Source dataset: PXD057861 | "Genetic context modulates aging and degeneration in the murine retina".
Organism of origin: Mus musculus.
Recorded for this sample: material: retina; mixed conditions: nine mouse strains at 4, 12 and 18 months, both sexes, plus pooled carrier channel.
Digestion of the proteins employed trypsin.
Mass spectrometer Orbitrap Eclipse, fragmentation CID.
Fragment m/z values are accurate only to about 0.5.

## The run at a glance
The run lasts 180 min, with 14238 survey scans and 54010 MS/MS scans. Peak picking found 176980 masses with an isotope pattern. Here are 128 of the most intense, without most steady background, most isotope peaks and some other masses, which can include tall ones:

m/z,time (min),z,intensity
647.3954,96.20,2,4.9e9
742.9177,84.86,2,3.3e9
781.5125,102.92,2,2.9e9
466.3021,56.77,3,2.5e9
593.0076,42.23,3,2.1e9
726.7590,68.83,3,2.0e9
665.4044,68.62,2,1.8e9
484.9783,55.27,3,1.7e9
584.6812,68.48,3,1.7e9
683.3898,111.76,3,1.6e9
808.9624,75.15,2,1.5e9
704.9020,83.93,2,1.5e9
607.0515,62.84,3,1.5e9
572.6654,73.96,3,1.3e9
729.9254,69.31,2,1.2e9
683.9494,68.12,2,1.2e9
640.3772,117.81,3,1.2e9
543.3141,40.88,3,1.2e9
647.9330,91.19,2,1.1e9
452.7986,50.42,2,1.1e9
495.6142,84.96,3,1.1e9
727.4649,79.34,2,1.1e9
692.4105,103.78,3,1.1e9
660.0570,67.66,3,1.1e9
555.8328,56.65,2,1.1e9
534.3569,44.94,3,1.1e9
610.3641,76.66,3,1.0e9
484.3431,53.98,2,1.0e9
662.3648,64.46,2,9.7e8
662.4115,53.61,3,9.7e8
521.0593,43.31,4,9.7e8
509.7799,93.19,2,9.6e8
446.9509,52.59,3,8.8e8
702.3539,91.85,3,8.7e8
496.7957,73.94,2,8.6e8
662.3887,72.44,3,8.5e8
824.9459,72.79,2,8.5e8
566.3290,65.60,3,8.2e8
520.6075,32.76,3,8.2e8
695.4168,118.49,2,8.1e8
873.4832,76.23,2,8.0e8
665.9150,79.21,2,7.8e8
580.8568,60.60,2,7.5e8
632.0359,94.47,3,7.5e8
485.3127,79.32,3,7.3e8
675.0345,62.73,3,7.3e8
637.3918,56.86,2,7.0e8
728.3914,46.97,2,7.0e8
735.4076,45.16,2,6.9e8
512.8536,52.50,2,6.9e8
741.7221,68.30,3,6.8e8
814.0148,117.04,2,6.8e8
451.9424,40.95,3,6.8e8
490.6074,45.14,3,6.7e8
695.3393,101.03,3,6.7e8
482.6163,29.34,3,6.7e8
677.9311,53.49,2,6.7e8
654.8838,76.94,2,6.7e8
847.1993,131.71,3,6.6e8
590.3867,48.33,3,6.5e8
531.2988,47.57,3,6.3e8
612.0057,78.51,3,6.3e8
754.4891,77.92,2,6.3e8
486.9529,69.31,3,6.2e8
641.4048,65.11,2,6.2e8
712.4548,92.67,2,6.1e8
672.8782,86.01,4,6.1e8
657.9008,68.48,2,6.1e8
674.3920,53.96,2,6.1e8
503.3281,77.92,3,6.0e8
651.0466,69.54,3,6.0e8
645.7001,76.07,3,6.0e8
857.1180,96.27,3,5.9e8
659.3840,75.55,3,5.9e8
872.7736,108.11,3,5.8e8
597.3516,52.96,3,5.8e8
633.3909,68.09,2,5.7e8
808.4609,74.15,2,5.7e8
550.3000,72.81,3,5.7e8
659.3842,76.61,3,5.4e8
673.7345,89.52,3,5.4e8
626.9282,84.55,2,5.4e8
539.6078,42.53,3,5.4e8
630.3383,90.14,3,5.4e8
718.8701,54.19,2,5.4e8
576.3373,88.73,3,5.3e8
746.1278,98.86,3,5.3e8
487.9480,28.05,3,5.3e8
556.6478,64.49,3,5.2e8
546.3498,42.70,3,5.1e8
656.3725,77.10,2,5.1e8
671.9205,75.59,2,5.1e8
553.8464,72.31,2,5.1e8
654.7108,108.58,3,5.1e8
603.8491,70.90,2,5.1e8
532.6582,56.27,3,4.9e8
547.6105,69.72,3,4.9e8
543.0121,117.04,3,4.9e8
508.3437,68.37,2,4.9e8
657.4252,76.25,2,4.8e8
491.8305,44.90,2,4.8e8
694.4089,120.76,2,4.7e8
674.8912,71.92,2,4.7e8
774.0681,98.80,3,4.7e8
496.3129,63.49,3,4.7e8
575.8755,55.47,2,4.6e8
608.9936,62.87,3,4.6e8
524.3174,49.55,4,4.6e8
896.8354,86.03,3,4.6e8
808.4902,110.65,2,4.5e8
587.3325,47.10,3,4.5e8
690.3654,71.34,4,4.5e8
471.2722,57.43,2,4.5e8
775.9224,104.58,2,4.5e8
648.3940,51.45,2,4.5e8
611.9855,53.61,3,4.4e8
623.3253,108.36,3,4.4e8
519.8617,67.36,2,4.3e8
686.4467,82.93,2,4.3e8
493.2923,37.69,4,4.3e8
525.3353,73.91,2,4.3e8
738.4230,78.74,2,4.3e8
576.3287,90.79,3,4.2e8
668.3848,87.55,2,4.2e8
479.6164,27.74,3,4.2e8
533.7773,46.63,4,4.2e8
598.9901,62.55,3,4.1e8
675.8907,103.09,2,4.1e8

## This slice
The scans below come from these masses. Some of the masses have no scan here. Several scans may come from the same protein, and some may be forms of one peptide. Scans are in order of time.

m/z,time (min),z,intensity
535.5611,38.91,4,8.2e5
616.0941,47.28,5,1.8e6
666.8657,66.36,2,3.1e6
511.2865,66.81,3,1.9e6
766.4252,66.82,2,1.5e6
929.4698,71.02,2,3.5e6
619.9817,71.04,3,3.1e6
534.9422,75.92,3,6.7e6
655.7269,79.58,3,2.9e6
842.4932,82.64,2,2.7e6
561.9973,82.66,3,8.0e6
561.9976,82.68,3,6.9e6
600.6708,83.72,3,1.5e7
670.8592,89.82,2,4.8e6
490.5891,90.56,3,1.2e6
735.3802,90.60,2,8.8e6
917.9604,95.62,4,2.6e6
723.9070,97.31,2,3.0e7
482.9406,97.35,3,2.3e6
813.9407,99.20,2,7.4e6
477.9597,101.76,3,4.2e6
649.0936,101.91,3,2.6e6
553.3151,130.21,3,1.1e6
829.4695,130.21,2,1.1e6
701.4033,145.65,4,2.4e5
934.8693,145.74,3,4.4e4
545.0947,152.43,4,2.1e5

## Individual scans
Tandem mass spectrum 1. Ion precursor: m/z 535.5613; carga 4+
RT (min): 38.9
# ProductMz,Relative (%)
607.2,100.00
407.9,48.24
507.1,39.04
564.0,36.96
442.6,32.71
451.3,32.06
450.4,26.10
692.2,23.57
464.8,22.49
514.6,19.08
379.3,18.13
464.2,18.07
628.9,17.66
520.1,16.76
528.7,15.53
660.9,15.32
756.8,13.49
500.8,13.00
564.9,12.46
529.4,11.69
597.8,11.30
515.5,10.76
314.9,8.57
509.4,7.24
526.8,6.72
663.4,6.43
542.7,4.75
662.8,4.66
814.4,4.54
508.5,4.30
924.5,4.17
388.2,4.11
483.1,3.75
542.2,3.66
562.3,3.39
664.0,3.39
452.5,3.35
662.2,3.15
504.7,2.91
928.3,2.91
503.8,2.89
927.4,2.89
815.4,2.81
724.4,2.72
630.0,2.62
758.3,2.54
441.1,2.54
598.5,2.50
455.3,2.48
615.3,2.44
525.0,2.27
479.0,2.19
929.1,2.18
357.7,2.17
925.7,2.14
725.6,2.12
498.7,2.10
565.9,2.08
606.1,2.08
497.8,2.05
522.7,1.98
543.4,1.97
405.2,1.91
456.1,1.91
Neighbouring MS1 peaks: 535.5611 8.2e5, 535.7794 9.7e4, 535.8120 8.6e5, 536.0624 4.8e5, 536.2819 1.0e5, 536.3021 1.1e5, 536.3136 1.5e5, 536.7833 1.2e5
Candidate peptides:
- [+304.2071]-HGEEGIEAEK[+304.2071]K[+304.2071] (99%)
Identified fragments:
b3^2 314.9
b4^2 379.3
b5^2 407.9
y2^2 or y6^3 442.6
y1 451.3
y1 iso1 452.5
b6^2 464.2
y3^2 507.1
b7^2 528.7
b10^3 or b8^2 564.0
y5-18^2 597.8
y5^2 607.2
b9^2 628.9
y6^2 663.4
y7^2 692.2
y8^2 756.8
b5 814.4
b5 iso1 815.4
b6 927.4

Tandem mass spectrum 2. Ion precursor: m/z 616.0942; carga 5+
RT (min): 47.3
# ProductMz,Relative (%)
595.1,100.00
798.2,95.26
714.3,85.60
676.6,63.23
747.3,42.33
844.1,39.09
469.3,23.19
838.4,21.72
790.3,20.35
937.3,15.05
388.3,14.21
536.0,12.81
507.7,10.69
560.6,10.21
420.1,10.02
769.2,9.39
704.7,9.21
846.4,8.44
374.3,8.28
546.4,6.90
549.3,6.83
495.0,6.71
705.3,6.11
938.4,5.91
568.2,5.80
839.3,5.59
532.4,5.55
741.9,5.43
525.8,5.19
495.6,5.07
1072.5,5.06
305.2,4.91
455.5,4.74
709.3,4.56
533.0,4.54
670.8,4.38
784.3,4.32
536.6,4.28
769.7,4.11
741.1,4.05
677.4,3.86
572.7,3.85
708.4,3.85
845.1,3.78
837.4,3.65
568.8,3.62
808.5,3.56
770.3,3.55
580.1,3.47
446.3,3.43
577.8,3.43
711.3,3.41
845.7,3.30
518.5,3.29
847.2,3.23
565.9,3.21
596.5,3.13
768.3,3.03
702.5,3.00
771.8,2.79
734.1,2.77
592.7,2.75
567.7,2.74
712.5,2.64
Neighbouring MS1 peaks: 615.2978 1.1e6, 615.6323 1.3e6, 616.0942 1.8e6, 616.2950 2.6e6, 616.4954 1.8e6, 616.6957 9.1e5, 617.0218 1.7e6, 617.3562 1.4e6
Candidate peptides:
- [+304.2071]-DEC[+57.0215]EVLK[+304.2071]GEEEDHVDHDQER (99%)
Identified fragments:
b1 420.1
b5^2 469.3
b2 549.3
y14^3 676.6
y11^2 704.7
b3 709.3
y15^3 714.3
y16^3 747.3
y12^2 769.2
y17^3 790.3
y13^2 798.2
b4 838.4
b4 iso1 839.3
b16^3 844.1
b5 937.3
b5 iso1 938.4

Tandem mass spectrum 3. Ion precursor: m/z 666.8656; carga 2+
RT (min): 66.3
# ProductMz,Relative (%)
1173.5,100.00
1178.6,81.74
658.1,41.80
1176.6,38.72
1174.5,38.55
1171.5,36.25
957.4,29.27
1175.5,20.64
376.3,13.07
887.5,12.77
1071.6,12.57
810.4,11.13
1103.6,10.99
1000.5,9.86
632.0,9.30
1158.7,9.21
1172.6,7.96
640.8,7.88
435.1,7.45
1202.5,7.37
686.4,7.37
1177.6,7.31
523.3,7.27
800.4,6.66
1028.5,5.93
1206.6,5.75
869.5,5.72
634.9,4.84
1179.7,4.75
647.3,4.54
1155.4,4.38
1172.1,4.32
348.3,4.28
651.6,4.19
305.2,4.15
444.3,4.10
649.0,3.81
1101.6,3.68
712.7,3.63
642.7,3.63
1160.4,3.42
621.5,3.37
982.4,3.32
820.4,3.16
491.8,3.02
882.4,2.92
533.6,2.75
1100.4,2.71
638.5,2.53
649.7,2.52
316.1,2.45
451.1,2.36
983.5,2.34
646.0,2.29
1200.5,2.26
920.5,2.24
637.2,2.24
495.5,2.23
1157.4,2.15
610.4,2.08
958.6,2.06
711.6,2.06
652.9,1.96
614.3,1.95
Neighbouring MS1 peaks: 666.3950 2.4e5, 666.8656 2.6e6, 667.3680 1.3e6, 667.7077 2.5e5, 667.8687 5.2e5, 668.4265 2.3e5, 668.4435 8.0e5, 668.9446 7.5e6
Candidate peptides:
- [+304.2071]-AFYNSLASR (99%)
Identified fragments:
y3-17 316.1
a1 348.3
b1 376.3
a2 495.5
b2 523.3
y6 647.3
p-18^2 658.1
b3 686.4
b4 800.4
y7 810.4
b5-18 869.5
b5 887.5
y8 957.4
y8 iso1 958.6
b6 1000.5
b7 1071.6
b8 1158.7

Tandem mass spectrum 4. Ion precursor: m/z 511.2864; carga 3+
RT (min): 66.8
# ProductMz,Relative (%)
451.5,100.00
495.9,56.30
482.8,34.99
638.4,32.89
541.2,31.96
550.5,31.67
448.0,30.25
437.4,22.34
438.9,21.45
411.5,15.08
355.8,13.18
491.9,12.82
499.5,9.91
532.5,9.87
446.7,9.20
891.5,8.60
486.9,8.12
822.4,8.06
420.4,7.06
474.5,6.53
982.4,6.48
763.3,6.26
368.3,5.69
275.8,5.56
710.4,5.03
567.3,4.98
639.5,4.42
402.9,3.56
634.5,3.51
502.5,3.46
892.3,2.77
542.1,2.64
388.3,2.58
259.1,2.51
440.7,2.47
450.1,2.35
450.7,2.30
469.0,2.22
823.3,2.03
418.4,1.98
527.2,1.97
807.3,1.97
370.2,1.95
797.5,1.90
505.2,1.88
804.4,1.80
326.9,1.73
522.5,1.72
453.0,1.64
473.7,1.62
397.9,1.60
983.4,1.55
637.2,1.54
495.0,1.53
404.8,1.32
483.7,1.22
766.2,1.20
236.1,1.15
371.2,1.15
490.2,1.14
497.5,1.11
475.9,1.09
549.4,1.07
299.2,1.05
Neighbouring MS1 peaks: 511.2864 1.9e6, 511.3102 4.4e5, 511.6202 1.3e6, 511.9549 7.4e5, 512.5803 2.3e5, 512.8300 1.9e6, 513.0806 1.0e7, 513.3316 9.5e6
Candidate peptides:
- [+304.2071]-FDAPSC[+57.0215]VK[+304.2071] (99%)
Identified fragments:
y2^2 275.8
y3^2 355.8
b4^2 368.3
b5-18^2 402.9
b5^2 411.5
y5-18^2 438.9
y5^2 448.0
y1 451.5
y6-18^2 474.5
b6-18^2 or y6^2 482.8
b6^2 491.9
b7^2 or y7^2 541.2
y2 550.5
b2 567.3
b3 638.4
b3 iso1 639.5
y3 710.4
b5 822.4
b5 iso1 823.3
b6 982.4
b6 iso1 983.4

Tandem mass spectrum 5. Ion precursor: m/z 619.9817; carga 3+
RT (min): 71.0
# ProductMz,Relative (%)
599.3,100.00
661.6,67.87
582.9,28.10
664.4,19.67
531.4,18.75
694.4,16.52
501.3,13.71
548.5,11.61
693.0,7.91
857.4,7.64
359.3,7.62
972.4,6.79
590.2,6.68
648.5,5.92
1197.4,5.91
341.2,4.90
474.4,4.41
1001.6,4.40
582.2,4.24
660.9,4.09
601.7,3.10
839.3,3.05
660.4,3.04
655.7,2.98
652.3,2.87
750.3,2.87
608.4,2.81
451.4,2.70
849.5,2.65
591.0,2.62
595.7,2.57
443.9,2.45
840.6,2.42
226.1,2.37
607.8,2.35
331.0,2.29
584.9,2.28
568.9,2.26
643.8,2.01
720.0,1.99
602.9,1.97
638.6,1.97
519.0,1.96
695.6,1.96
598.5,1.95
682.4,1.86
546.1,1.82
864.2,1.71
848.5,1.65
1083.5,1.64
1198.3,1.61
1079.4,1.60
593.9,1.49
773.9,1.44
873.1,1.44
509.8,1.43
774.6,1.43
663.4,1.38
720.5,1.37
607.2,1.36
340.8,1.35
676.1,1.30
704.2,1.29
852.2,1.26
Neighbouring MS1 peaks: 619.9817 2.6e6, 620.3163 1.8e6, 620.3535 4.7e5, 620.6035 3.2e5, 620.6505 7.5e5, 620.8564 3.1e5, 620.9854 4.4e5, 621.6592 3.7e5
Candidate peptides:
- [+304.2071]-GSVLPQDYYGDPSR (99%)
Identified fragments:
y3-18 341.2
y3 359.3
y4 474.4
b7^2 501.3
y5 531.4
b3 548.5
b8^2 582.9
y10^2 599.3
b4 661.6
b9^2 664.4
b10^2 693.0
y6 694.4
y6 iso1 695.6
y7 857.4
y8 972.4
b7 1001.6
y10 1197.4
y10 iso1 1198.3

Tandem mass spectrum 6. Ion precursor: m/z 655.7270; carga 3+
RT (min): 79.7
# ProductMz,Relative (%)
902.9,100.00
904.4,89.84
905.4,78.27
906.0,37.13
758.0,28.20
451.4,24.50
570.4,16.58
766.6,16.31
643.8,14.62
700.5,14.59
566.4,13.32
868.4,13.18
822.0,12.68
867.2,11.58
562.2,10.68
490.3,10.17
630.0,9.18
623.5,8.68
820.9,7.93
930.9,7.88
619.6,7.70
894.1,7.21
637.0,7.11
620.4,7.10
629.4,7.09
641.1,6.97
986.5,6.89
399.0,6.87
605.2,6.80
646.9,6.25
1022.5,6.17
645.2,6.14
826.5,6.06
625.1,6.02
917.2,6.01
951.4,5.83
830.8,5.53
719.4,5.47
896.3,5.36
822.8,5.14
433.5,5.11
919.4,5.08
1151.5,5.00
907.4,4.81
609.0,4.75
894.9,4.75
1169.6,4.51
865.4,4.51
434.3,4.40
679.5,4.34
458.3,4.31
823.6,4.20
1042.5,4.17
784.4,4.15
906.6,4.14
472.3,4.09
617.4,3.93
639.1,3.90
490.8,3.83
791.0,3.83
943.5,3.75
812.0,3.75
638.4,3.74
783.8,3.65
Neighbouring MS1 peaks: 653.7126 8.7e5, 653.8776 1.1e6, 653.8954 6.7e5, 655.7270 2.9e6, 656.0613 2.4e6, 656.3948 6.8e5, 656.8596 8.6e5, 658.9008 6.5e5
Candidate peptides:
- [+304.2071]-EK[+304.2071]LC[+57.0215]FLDK[+304.2071] (99%)
Identified fragments:
y1 451.4
b3^2 490.3
y2 566.4
b4^2 570.4
b5^2 643.8
y3 679.5
b6^2 700.5
b7^2 758.0
y7^2 766.6
y4 826.5
y5 986.5

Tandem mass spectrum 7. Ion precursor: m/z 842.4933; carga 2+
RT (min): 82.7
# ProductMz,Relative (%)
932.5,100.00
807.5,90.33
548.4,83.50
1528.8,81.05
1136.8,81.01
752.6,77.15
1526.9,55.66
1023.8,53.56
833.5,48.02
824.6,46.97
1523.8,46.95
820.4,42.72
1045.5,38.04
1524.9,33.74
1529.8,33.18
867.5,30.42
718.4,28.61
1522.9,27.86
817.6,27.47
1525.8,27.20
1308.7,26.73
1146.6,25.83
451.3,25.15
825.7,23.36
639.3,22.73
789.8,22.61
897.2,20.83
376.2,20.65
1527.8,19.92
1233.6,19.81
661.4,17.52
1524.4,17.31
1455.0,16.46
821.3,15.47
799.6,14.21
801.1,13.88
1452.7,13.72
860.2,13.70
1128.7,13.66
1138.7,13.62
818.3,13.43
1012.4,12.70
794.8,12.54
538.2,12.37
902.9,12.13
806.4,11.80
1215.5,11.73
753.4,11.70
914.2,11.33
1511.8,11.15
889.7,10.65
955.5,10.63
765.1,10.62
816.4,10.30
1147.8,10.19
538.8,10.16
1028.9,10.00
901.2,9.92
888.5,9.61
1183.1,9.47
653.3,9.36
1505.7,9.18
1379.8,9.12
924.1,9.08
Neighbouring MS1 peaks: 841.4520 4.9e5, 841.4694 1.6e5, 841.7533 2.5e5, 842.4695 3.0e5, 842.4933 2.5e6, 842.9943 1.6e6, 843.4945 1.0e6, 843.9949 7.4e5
Candidate peptides:
- [+304.2071]-AGDLGVDLTSK[+304.2071] (99%)
Identified fragments:
b1 376.2
y1 451.3
y2 538.2
b3 548.4
y3 639.3
b4 661.4
b5 718.4
y4 752.6
y4 iso1 753.4
b6 817.6
p-18^2 833.5
y5 867.5
b7 932.5
y7 1023.8
b8 1045.5
b9-18 1128.7
y8 1136.8
b9 1146.6
b9 iso1 1147.8
b10-18 1215.5
b10 1233.6
y10 1308.7

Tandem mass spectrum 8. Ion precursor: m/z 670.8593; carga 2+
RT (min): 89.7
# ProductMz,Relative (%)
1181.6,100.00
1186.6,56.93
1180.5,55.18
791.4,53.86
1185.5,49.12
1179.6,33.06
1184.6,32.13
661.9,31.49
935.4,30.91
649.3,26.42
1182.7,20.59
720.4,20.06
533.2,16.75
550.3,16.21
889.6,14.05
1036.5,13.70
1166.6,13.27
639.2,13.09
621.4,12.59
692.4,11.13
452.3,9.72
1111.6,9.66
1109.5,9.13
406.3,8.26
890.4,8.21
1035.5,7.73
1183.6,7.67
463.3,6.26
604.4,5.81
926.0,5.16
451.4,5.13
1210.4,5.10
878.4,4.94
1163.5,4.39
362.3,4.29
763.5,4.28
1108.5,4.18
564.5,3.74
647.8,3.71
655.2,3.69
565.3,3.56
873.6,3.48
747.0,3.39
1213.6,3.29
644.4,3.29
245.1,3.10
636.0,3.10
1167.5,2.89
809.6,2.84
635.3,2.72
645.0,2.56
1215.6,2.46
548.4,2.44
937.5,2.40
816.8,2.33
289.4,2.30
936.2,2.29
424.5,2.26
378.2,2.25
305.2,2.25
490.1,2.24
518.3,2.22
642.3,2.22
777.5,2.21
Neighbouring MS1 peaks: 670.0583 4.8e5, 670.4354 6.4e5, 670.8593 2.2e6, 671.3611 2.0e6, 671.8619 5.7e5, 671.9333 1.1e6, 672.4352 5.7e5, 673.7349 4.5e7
Candidate peptides:
- [+304.2071]-TGWAAPFMR (99%)
Identified fragments:
a1 378.2
b1 406.3
b2 463.3
y4-17 533.2
y4 550.3
a3 or y5 621.4
b3 649.3
p-18^2 661.9
y6 692.4
b4 720.4
a5 763.5
b5 791.4
y7 878.4
y8 935.4
b7 1035.5
b8 1166.6
b8 iso1 1167.5

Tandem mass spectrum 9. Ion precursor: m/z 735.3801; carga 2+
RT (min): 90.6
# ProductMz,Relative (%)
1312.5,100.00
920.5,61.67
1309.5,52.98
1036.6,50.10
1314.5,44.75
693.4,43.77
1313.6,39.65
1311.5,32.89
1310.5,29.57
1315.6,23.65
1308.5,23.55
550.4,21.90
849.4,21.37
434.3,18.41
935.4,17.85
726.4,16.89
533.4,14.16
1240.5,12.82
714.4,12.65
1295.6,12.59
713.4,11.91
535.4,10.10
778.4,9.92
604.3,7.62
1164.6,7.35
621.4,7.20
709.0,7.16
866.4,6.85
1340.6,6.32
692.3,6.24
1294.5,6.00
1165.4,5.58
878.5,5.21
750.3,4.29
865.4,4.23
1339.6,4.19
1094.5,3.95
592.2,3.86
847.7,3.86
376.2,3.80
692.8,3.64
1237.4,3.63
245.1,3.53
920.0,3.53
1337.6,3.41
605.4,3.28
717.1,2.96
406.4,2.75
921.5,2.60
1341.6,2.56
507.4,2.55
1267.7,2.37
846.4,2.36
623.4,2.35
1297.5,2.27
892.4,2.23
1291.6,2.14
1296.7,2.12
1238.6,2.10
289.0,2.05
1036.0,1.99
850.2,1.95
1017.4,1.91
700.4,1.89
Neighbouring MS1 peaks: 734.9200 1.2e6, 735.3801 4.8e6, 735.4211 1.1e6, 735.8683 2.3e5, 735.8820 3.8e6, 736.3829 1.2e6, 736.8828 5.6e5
Compared with scan 8, this peptide measures about 129.04 Da heavier. The peaks in common include that scan's y4, y7 and y8. Moved by the same mass: scan 8's b1 to 535.4 (b2 here), b3 to 778.4 (b4 here), b4 to 849.4 (b5 here), b5 to 920.5 (b6 here), b7 to 1164.6 (b8 here).
Candidate peptides:
- [+304.2071]-ETGWAAPFMR (99%)
Identified fragments:
a1 406.4
b1 434.3
a2 507.4
y4-17 533.4
b2 535.4
y4 550.4
y5-17 604.3
y5-17 iso1 605.4
y5 621.4
p-18^2 726.4
a4 750.3
b4 778.4
b5 849.4
b5 iso1 850.2
y7 878.5
b6 920.5
b6 iso1 921.5
y8 935.4
y9 1036.6
b8 1164.6
b8 iso1 1165.4
a9 1267.7
b9 1295.6
b9 iso1 1296.7

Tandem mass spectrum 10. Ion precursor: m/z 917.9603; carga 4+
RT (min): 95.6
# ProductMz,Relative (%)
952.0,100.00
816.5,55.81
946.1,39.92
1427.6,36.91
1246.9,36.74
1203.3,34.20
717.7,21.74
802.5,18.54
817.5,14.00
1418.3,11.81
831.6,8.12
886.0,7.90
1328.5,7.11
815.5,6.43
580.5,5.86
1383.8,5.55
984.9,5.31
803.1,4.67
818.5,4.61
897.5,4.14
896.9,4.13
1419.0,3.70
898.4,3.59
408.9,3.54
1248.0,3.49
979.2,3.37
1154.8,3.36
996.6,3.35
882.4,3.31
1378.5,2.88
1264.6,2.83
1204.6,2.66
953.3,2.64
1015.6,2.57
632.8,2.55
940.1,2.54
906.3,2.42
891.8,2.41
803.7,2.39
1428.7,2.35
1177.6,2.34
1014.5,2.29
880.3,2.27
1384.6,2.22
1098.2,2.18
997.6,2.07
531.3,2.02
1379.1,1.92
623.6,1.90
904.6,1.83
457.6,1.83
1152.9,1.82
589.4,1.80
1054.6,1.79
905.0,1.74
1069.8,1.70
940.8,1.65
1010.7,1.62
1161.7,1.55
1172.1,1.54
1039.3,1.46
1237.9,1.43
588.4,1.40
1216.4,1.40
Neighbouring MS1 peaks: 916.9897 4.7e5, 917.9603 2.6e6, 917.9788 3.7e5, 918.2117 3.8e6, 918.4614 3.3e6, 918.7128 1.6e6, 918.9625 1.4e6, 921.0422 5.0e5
Candidate peptides:
- [+304.2071]-LGIEVPTYSPNSSQVYNDIC[+57.0215]ERPVDSTPAR (90%)
Identified fragments:
y5 531.3
b4 717.7
y21^3 802.5
y14^2 815.5
b5 816.5
b5 iso1 817.5
y22^3 831.6
y15^2 896.9
y16^2 or y25-18^3 946.1
y25^3 952.0
b7-18 996.6
b7-18 iso1 997.6
b7 1014.5
y20^2 1154.8
b8 1177.6
y21^2 1203.3
y22^2 1246.9
b9 1264.6
y25-18^2 1418.3
y25^2 1427.6

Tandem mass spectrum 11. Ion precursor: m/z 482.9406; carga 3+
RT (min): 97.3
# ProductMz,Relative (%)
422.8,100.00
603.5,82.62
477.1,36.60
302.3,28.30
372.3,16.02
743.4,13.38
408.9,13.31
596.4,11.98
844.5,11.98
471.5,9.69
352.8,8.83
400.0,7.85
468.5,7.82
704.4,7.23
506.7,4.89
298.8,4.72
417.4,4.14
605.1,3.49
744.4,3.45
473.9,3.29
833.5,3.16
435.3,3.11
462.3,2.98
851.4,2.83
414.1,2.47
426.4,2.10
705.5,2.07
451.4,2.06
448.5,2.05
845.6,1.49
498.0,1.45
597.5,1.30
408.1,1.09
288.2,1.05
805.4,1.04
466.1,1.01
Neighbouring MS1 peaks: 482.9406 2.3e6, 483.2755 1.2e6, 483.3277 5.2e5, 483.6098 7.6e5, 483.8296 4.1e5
Candidate peptides:
- [+304.2071]-YQFTPAFLR (99%)
Identified fragments:
y5^2 302.3
y6^2 352.8
b3^2 372.3
b4^2 422.8
y7^2 426.4
y3 435.3
b5-18^2 462.3
b1 468.5
b5^2 471.5
p-18^3 477.1
b2 596.4
b2 iso1 597.5
y5 603.5
y6 704.4
y6 iso1 705.5
b3 743.4
b3 iso1 744.4
y7-18 833.5
b4 844.5
b4 iso1 845.6
y7 851.4

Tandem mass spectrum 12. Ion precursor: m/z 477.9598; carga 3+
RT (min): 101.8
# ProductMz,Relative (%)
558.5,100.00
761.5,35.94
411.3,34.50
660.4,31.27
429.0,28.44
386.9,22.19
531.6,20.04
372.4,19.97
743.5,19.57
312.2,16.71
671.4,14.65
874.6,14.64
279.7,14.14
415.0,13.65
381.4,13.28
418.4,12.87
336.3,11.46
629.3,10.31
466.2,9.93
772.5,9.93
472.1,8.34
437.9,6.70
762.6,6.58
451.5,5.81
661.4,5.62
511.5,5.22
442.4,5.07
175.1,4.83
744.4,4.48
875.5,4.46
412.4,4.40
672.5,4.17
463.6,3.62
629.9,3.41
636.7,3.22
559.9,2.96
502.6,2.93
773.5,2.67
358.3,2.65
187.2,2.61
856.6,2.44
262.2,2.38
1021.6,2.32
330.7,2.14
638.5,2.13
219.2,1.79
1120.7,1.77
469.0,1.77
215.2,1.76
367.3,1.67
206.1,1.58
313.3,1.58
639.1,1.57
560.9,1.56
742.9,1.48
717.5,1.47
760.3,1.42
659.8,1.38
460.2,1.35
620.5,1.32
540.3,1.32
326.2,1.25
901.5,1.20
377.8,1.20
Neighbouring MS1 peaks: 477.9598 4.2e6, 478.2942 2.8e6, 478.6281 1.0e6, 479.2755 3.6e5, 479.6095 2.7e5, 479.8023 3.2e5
Candidate peptides:
- [+304.2071]-LLETLFVHR (99%)
Identified fragments:
y1 175.1
y4^2 279.7
y2 312.2
b3^2 330.7
y5^2 336.3
b4-18^2 372.4
b4^2 381.4
y6^2 386.9
y3 411.3
y3 iso1 412.4
b1 418.4
b5-18^2 429.0
b5^2 437.9
y7-18^2 442.4
y7^2 451.5
p-18^3 472.1
b6^2 511.5
y4 558.5
b8^2 629.3
b3 660.4
b3 iso1 661.4
y5 671.4
y5 iso1 672.5
b4-18 743.5
b4-18 iso1 744.4
b4 761.5
b4 iso1 762.6
y6 772.5
y6 iso1 773.5
b5-18 856.6
b5 874.6
b5 iso1 875.5
y7 901.5
b6 1021.6

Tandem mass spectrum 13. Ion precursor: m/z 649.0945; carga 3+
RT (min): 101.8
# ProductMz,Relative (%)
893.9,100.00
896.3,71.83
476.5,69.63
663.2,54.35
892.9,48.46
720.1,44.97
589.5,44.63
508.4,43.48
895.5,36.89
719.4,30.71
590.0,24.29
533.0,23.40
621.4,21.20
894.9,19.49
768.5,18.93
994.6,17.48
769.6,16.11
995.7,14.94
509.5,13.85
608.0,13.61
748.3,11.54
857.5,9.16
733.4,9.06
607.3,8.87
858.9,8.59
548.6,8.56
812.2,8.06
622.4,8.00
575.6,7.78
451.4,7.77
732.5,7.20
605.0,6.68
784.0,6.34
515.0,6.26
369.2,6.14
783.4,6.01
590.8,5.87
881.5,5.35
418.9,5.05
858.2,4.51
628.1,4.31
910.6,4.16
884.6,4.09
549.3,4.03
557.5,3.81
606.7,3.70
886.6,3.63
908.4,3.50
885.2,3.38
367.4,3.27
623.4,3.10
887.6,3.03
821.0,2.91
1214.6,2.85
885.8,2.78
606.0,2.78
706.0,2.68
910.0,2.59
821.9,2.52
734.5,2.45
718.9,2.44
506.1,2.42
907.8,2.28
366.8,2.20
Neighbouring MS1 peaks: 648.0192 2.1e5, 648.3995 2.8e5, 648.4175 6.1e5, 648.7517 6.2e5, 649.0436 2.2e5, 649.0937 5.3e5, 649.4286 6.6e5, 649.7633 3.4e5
Candidate peptides:
- [+304.2071]-K[+304.2071]VDLLFLGK[+304.2071] (99%)
Identified fragments:
b2^2 418.9
y1 451.4
b3^2 476.5
y2 508.4
y2 iso1 509.5
b4^2 533.0
b5^2 589.5
y8^2 605.0
y3 621.4
y3 iso1 622.4
b6^2 663.2
b7^2 719.4
b8^2 748.3
y4 768.5
y5 881.5
y6 994.6

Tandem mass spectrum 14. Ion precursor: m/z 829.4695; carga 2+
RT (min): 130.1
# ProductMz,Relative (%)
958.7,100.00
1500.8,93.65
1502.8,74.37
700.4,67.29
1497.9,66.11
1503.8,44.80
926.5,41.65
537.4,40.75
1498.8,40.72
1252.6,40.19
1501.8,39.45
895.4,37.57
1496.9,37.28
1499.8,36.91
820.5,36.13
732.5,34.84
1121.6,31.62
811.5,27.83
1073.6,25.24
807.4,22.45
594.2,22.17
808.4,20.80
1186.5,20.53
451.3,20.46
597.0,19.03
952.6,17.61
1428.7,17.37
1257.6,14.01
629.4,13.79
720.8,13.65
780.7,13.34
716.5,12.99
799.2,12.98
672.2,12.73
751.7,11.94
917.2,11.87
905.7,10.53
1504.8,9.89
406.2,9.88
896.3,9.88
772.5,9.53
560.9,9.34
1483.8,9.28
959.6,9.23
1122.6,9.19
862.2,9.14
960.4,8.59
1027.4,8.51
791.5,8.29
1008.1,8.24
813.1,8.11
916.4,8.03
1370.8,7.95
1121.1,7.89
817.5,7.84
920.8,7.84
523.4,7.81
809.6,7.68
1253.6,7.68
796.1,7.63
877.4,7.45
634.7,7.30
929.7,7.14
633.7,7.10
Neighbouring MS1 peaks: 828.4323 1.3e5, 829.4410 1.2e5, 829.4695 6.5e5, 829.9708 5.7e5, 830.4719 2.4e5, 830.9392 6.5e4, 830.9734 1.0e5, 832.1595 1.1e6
Candidate peptides:
- [+304.2071]-TMYPEFLALLR (99%)
Identified fragments:
b1 406.2
b2 537.4
a3 672.2
b3 700.4
y6 732.5
p-18^2 820.5
b5 926.5
y8 958.7
y8 iso1 959.6
b6 1073.6
y9 1121.6
y9 iso1 1122.6
b7 1186.5
y10 1252.6
y10 iso1 1253.6
b8 1257.6
b9 1370.8
b10 1483.8

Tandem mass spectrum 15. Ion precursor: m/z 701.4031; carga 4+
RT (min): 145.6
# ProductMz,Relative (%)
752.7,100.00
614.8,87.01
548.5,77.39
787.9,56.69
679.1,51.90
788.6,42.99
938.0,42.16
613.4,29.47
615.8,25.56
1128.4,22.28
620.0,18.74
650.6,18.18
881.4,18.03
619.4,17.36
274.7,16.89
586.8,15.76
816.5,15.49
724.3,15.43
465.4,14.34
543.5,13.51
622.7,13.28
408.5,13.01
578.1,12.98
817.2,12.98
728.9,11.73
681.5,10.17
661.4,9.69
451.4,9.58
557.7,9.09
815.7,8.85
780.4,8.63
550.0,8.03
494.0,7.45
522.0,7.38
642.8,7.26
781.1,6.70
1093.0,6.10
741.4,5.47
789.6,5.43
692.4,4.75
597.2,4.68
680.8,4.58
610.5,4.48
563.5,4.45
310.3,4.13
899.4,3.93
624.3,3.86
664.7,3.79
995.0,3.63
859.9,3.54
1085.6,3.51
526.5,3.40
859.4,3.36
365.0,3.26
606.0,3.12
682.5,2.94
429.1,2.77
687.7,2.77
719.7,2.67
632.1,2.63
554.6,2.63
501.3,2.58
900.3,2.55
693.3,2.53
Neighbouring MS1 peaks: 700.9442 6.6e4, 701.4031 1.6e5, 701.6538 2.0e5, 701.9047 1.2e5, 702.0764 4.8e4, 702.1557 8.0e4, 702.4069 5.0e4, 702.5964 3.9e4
Candidate peptides:
- [+304.2071]-GVPVAEEVSALFAGELNPVAPK[+304.2071] (99%)
Identified fragments:
y2^2 274.7
y3^2 310.3
y5^2 408.5
y1 451.4
y6^2 465.4
y7^2 522.0
b8^2 543.5
y2 548.5
y8^2 or b9^2 586.8
y9^2 614.8
y3 619.4
b10^2 622.7
y10^2 650.6
b11^2 679.1
y11^2 724.3
b12^2 752.7
y12^2 780.4
b13^2 787.9
y5 815.7
b14^2 or y13^2 816.5
b15^2 881.4
b16^2 938.0
b8 1085.6
b20^2 1128.4

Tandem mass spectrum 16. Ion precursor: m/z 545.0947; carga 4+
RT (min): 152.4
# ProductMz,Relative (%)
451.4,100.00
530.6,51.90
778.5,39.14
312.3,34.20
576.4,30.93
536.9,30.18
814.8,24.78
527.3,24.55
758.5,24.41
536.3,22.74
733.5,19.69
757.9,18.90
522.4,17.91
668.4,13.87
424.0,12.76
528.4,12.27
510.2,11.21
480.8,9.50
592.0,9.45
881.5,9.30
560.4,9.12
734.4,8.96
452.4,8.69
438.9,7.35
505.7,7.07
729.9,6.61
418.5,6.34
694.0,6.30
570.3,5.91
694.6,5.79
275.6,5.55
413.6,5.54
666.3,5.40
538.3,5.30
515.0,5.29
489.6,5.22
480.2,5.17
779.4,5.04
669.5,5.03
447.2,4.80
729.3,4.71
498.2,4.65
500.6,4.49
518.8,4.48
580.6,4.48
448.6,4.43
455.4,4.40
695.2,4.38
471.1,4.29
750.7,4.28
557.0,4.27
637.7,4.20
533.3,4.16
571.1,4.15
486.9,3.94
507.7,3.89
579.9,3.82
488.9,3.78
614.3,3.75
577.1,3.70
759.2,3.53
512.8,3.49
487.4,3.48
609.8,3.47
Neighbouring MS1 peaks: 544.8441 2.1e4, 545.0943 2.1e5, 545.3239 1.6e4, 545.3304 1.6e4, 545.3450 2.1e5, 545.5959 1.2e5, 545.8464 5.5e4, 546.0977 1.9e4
Candidate peptides:
- [+304.2071]-IPAFLNVVDIAGLVK[+304.2071] (99%)
Identified fragments:
b5^2 424.0
y1 451.4
y1 iso1 452.4
a2 487.4
y7^2 510.2
b7^2 530.6
b4 733.5
b4 iso1 734.4
b12^2 757.9
b13^2 814.8

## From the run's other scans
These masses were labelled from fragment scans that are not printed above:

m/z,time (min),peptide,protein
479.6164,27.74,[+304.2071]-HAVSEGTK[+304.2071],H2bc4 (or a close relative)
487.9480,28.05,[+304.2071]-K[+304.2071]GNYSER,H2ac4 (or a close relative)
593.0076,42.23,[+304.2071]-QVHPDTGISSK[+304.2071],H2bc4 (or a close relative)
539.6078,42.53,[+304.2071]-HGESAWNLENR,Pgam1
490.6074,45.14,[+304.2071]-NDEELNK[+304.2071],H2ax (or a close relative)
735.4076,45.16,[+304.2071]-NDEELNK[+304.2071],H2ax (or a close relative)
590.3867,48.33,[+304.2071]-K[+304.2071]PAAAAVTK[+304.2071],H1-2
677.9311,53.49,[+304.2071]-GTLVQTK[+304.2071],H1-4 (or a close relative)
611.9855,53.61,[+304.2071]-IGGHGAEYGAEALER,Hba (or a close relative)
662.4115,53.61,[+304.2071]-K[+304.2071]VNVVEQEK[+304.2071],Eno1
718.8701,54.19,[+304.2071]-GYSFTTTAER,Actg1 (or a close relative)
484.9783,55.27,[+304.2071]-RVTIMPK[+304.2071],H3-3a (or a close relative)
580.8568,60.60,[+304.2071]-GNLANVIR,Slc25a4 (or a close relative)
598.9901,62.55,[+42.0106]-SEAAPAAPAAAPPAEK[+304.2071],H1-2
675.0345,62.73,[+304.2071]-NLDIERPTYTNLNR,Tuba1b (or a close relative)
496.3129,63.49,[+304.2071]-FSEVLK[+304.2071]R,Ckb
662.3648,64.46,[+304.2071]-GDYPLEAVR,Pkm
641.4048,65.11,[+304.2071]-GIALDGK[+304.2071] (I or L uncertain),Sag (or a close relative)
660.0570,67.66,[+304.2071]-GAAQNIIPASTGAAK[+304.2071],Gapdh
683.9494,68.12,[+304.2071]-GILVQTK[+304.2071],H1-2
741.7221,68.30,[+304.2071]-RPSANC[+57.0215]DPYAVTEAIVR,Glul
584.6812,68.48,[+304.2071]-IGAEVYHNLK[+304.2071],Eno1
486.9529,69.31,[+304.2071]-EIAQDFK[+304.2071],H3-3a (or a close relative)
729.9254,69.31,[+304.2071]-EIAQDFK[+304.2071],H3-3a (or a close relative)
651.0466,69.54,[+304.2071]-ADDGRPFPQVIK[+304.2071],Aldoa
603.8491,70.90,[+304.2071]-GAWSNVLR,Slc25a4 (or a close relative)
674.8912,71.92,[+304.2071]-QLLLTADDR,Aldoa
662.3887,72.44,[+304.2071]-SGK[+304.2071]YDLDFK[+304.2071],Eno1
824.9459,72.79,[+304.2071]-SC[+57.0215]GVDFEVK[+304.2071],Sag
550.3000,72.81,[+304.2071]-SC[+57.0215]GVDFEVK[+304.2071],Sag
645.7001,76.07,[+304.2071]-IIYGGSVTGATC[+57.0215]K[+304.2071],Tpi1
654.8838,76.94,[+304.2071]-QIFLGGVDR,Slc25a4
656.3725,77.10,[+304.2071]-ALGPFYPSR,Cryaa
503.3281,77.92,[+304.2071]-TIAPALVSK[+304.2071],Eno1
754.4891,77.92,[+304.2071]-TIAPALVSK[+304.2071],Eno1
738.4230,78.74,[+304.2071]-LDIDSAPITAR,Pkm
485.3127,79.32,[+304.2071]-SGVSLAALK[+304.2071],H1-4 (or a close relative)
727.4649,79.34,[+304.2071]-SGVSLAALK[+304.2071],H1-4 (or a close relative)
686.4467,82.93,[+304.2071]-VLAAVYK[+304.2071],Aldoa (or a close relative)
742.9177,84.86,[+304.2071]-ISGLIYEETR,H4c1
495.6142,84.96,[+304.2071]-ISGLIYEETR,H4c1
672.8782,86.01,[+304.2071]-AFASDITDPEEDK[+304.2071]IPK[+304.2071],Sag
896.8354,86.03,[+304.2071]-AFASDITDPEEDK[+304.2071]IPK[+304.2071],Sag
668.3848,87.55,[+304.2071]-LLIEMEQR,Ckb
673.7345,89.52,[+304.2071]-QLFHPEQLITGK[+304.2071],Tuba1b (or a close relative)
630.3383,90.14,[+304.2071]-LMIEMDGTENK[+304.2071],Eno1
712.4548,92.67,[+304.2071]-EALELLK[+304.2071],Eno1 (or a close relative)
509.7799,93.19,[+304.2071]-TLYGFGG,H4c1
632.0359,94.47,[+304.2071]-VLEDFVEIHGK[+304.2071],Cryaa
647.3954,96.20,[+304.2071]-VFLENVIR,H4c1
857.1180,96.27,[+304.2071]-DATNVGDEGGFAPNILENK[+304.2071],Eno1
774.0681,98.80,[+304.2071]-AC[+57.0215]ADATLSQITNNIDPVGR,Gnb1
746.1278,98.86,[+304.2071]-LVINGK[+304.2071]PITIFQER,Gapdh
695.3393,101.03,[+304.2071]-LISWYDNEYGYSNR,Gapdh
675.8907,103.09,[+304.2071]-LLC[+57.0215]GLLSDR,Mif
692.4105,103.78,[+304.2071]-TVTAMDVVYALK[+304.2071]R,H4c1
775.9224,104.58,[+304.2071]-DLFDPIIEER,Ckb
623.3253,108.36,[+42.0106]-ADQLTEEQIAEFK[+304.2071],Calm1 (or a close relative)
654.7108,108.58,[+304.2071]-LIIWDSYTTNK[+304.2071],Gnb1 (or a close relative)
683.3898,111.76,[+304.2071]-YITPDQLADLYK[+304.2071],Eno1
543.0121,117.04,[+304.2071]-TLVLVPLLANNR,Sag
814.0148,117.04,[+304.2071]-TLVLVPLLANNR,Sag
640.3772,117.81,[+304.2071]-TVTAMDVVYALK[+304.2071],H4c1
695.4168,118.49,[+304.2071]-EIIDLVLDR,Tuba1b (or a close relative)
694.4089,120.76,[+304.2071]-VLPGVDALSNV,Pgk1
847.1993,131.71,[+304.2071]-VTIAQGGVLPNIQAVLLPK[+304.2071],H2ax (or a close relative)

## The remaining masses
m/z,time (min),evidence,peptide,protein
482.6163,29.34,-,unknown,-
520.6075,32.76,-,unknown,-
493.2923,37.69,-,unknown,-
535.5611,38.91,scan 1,[+304.2071]-HGEEGIEAEK[+304.2071]K[+304.2071],Armt1
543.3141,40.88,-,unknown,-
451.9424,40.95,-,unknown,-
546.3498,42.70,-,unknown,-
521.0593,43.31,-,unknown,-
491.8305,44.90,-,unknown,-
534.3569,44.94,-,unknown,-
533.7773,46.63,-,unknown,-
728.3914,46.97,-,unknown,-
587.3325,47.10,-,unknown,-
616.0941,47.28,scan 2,[+304.2071]-DEC[+57.0215]EVLK[+304.2071]GEEEDHVDHDQER,Ap3d1
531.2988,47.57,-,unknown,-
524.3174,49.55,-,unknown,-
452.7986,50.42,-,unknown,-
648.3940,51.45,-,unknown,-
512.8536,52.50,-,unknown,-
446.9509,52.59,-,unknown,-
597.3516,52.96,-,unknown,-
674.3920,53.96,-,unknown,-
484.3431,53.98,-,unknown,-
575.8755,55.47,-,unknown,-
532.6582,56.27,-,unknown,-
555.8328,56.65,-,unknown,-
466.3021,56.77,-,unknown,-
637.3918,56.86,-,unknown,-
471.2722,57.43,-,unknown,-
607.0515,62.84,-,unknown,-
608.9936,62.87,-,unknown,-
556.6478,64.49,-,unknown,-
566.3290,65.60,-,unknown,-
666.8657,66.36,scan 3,[+304.2071]-AFYNSLASR,Ctbp2 (or a close relative)
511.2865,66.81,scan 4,[+304.2071]-FDAPSC[+57.0215]VK[+304.2071],Syp
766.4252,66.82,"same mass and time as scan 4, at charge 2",[+304.2071]-FDAPSC[+57.0215]VK[+304.2071],Syp
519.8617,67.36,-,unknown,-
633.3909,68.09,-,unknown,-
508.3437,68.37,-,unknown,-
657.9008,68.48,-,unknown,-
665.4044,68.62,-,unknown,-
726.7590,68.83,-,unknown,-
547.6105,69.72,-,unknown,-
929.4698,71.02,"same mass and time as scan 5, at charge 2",[+304.2071]-GSVLPQDYYGDPSR,Ctbp2 (or a close relative)
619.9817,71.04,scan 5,[+304.2071]-GSVLPQDYYGDPSR,Ctbp2 (or a close relative)
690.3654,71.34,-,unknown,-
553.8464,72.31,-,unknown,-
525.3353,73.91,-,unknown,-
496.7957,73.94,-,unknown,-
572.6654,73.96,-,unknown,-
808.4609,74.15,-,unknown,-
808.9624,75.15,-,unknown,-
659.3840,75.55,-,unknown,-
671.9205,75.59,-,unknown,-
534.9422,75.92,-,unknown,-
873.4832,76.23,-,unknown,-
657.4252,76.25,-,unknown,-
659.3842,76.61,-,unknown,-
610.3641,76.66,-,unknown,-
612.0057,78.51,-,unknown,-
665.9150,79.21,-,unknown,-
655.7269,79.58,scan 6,[+304.2071]-EK[+304.2071]LC[+57.0215]FLDK[+304.2071],Tecr
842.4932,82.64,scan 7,[+304.2071]-AGDLGVDLTSK[+304.2071],Etfb
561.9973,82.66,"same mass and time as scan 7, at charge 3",[+304.2071]-AGDLGVDLTSK[+304.2071],Etfb
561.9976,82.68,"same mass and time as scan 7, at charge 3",[+304.2071]-AGDLGVDLTSK[+304.2071],Etfb
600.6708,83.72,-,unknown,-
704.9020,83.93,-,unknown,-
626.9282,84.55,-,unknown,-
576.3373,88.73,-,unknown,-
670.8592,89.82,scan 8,[+304.2071]-TGWAAPFMR,Syp
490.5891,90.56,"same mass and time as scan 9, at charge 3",[+304.2071]-ETGWAAPFMR,Syp
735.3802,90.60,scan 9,[+304.2071]-ETGWAAPFMR,Syp
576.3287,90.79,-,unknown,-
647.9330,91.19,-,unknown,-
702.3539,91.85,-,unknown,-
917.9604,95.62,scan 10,[+304.2071]-LGIEVPTYSPNSSQVYNDIC[+57.0215]ERPVDSTPAR,Ctbp2
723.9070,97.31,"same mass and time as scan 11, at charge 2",[+304.2071]-YQFTPAFLR,Unc119 (or a close relative)
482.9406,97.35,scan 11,[+304.2071]-YQFTPAFLR,Unc119 (or a close relative)
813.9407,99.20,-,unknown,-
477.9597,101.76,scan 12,[+304.2071]-LLETLFVHR,Tecr
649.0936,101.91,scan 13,[+304.2071]-K[+304.2071]VDLLFLGK[+304.2071],Etfb
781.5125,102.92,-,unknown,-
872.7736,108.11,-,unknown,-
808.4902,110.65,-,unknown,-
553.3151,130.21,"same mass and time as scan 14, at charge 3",[+304.2071]-TMYPEFLALLR,Ctbp2
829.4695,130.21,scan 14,[+304.2071]-TMYPEFLALLR,Ctbp2
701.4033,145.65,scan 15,[+304.2071]-GVPVAEEVSALFAGELNPVAPK[+304.2071],Ap3d1
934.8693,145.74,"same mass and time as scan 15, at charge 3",[+304.2071]-GVPVAEEVSALFAGELNPVAPK[+304.2071],Ap3d1
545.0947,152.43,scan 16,[+304.2071]-IPAFLNVVDIAGLVK[+304.2071],Ola1

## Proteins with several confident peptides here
- Scans 2 and 15: 2 peptides of AP-3 complex subunit delta-1 (Ap3d1, O54774). These scans cover residues 589-610 and 896-915 of its 1199 residues.
- Scans 3, 5, 10 and 14: 4 peptides of Isoform 2 of C-terminal-binding protein 2 (Ctbp2, P56546-2). These scans cover residues 66-74, 95-108, 190-219 and 282-292 of its 988 residues. 2 of the peptides could also come from a close relative.
- Scans 4, 8 and 9: 3 peptides of Synaptophysin (Syp, Q62277). These scans cover residues 82-89 and 226-235 of its 314 residues.
- Scans 6 and 12: 2 peptides of Very-long-chain enoyl-CoA reductase (Tecr, Q9CY27). These scans cover residues 15-22 and 142-150 of its 308 residues.
- Scans 7 and 13: 2 peptides of Electron transfer flavoprotein subunit beta (Etfb, Q9DCW4). These scans cover residues 116-124 and 211-221 of its 255 residues.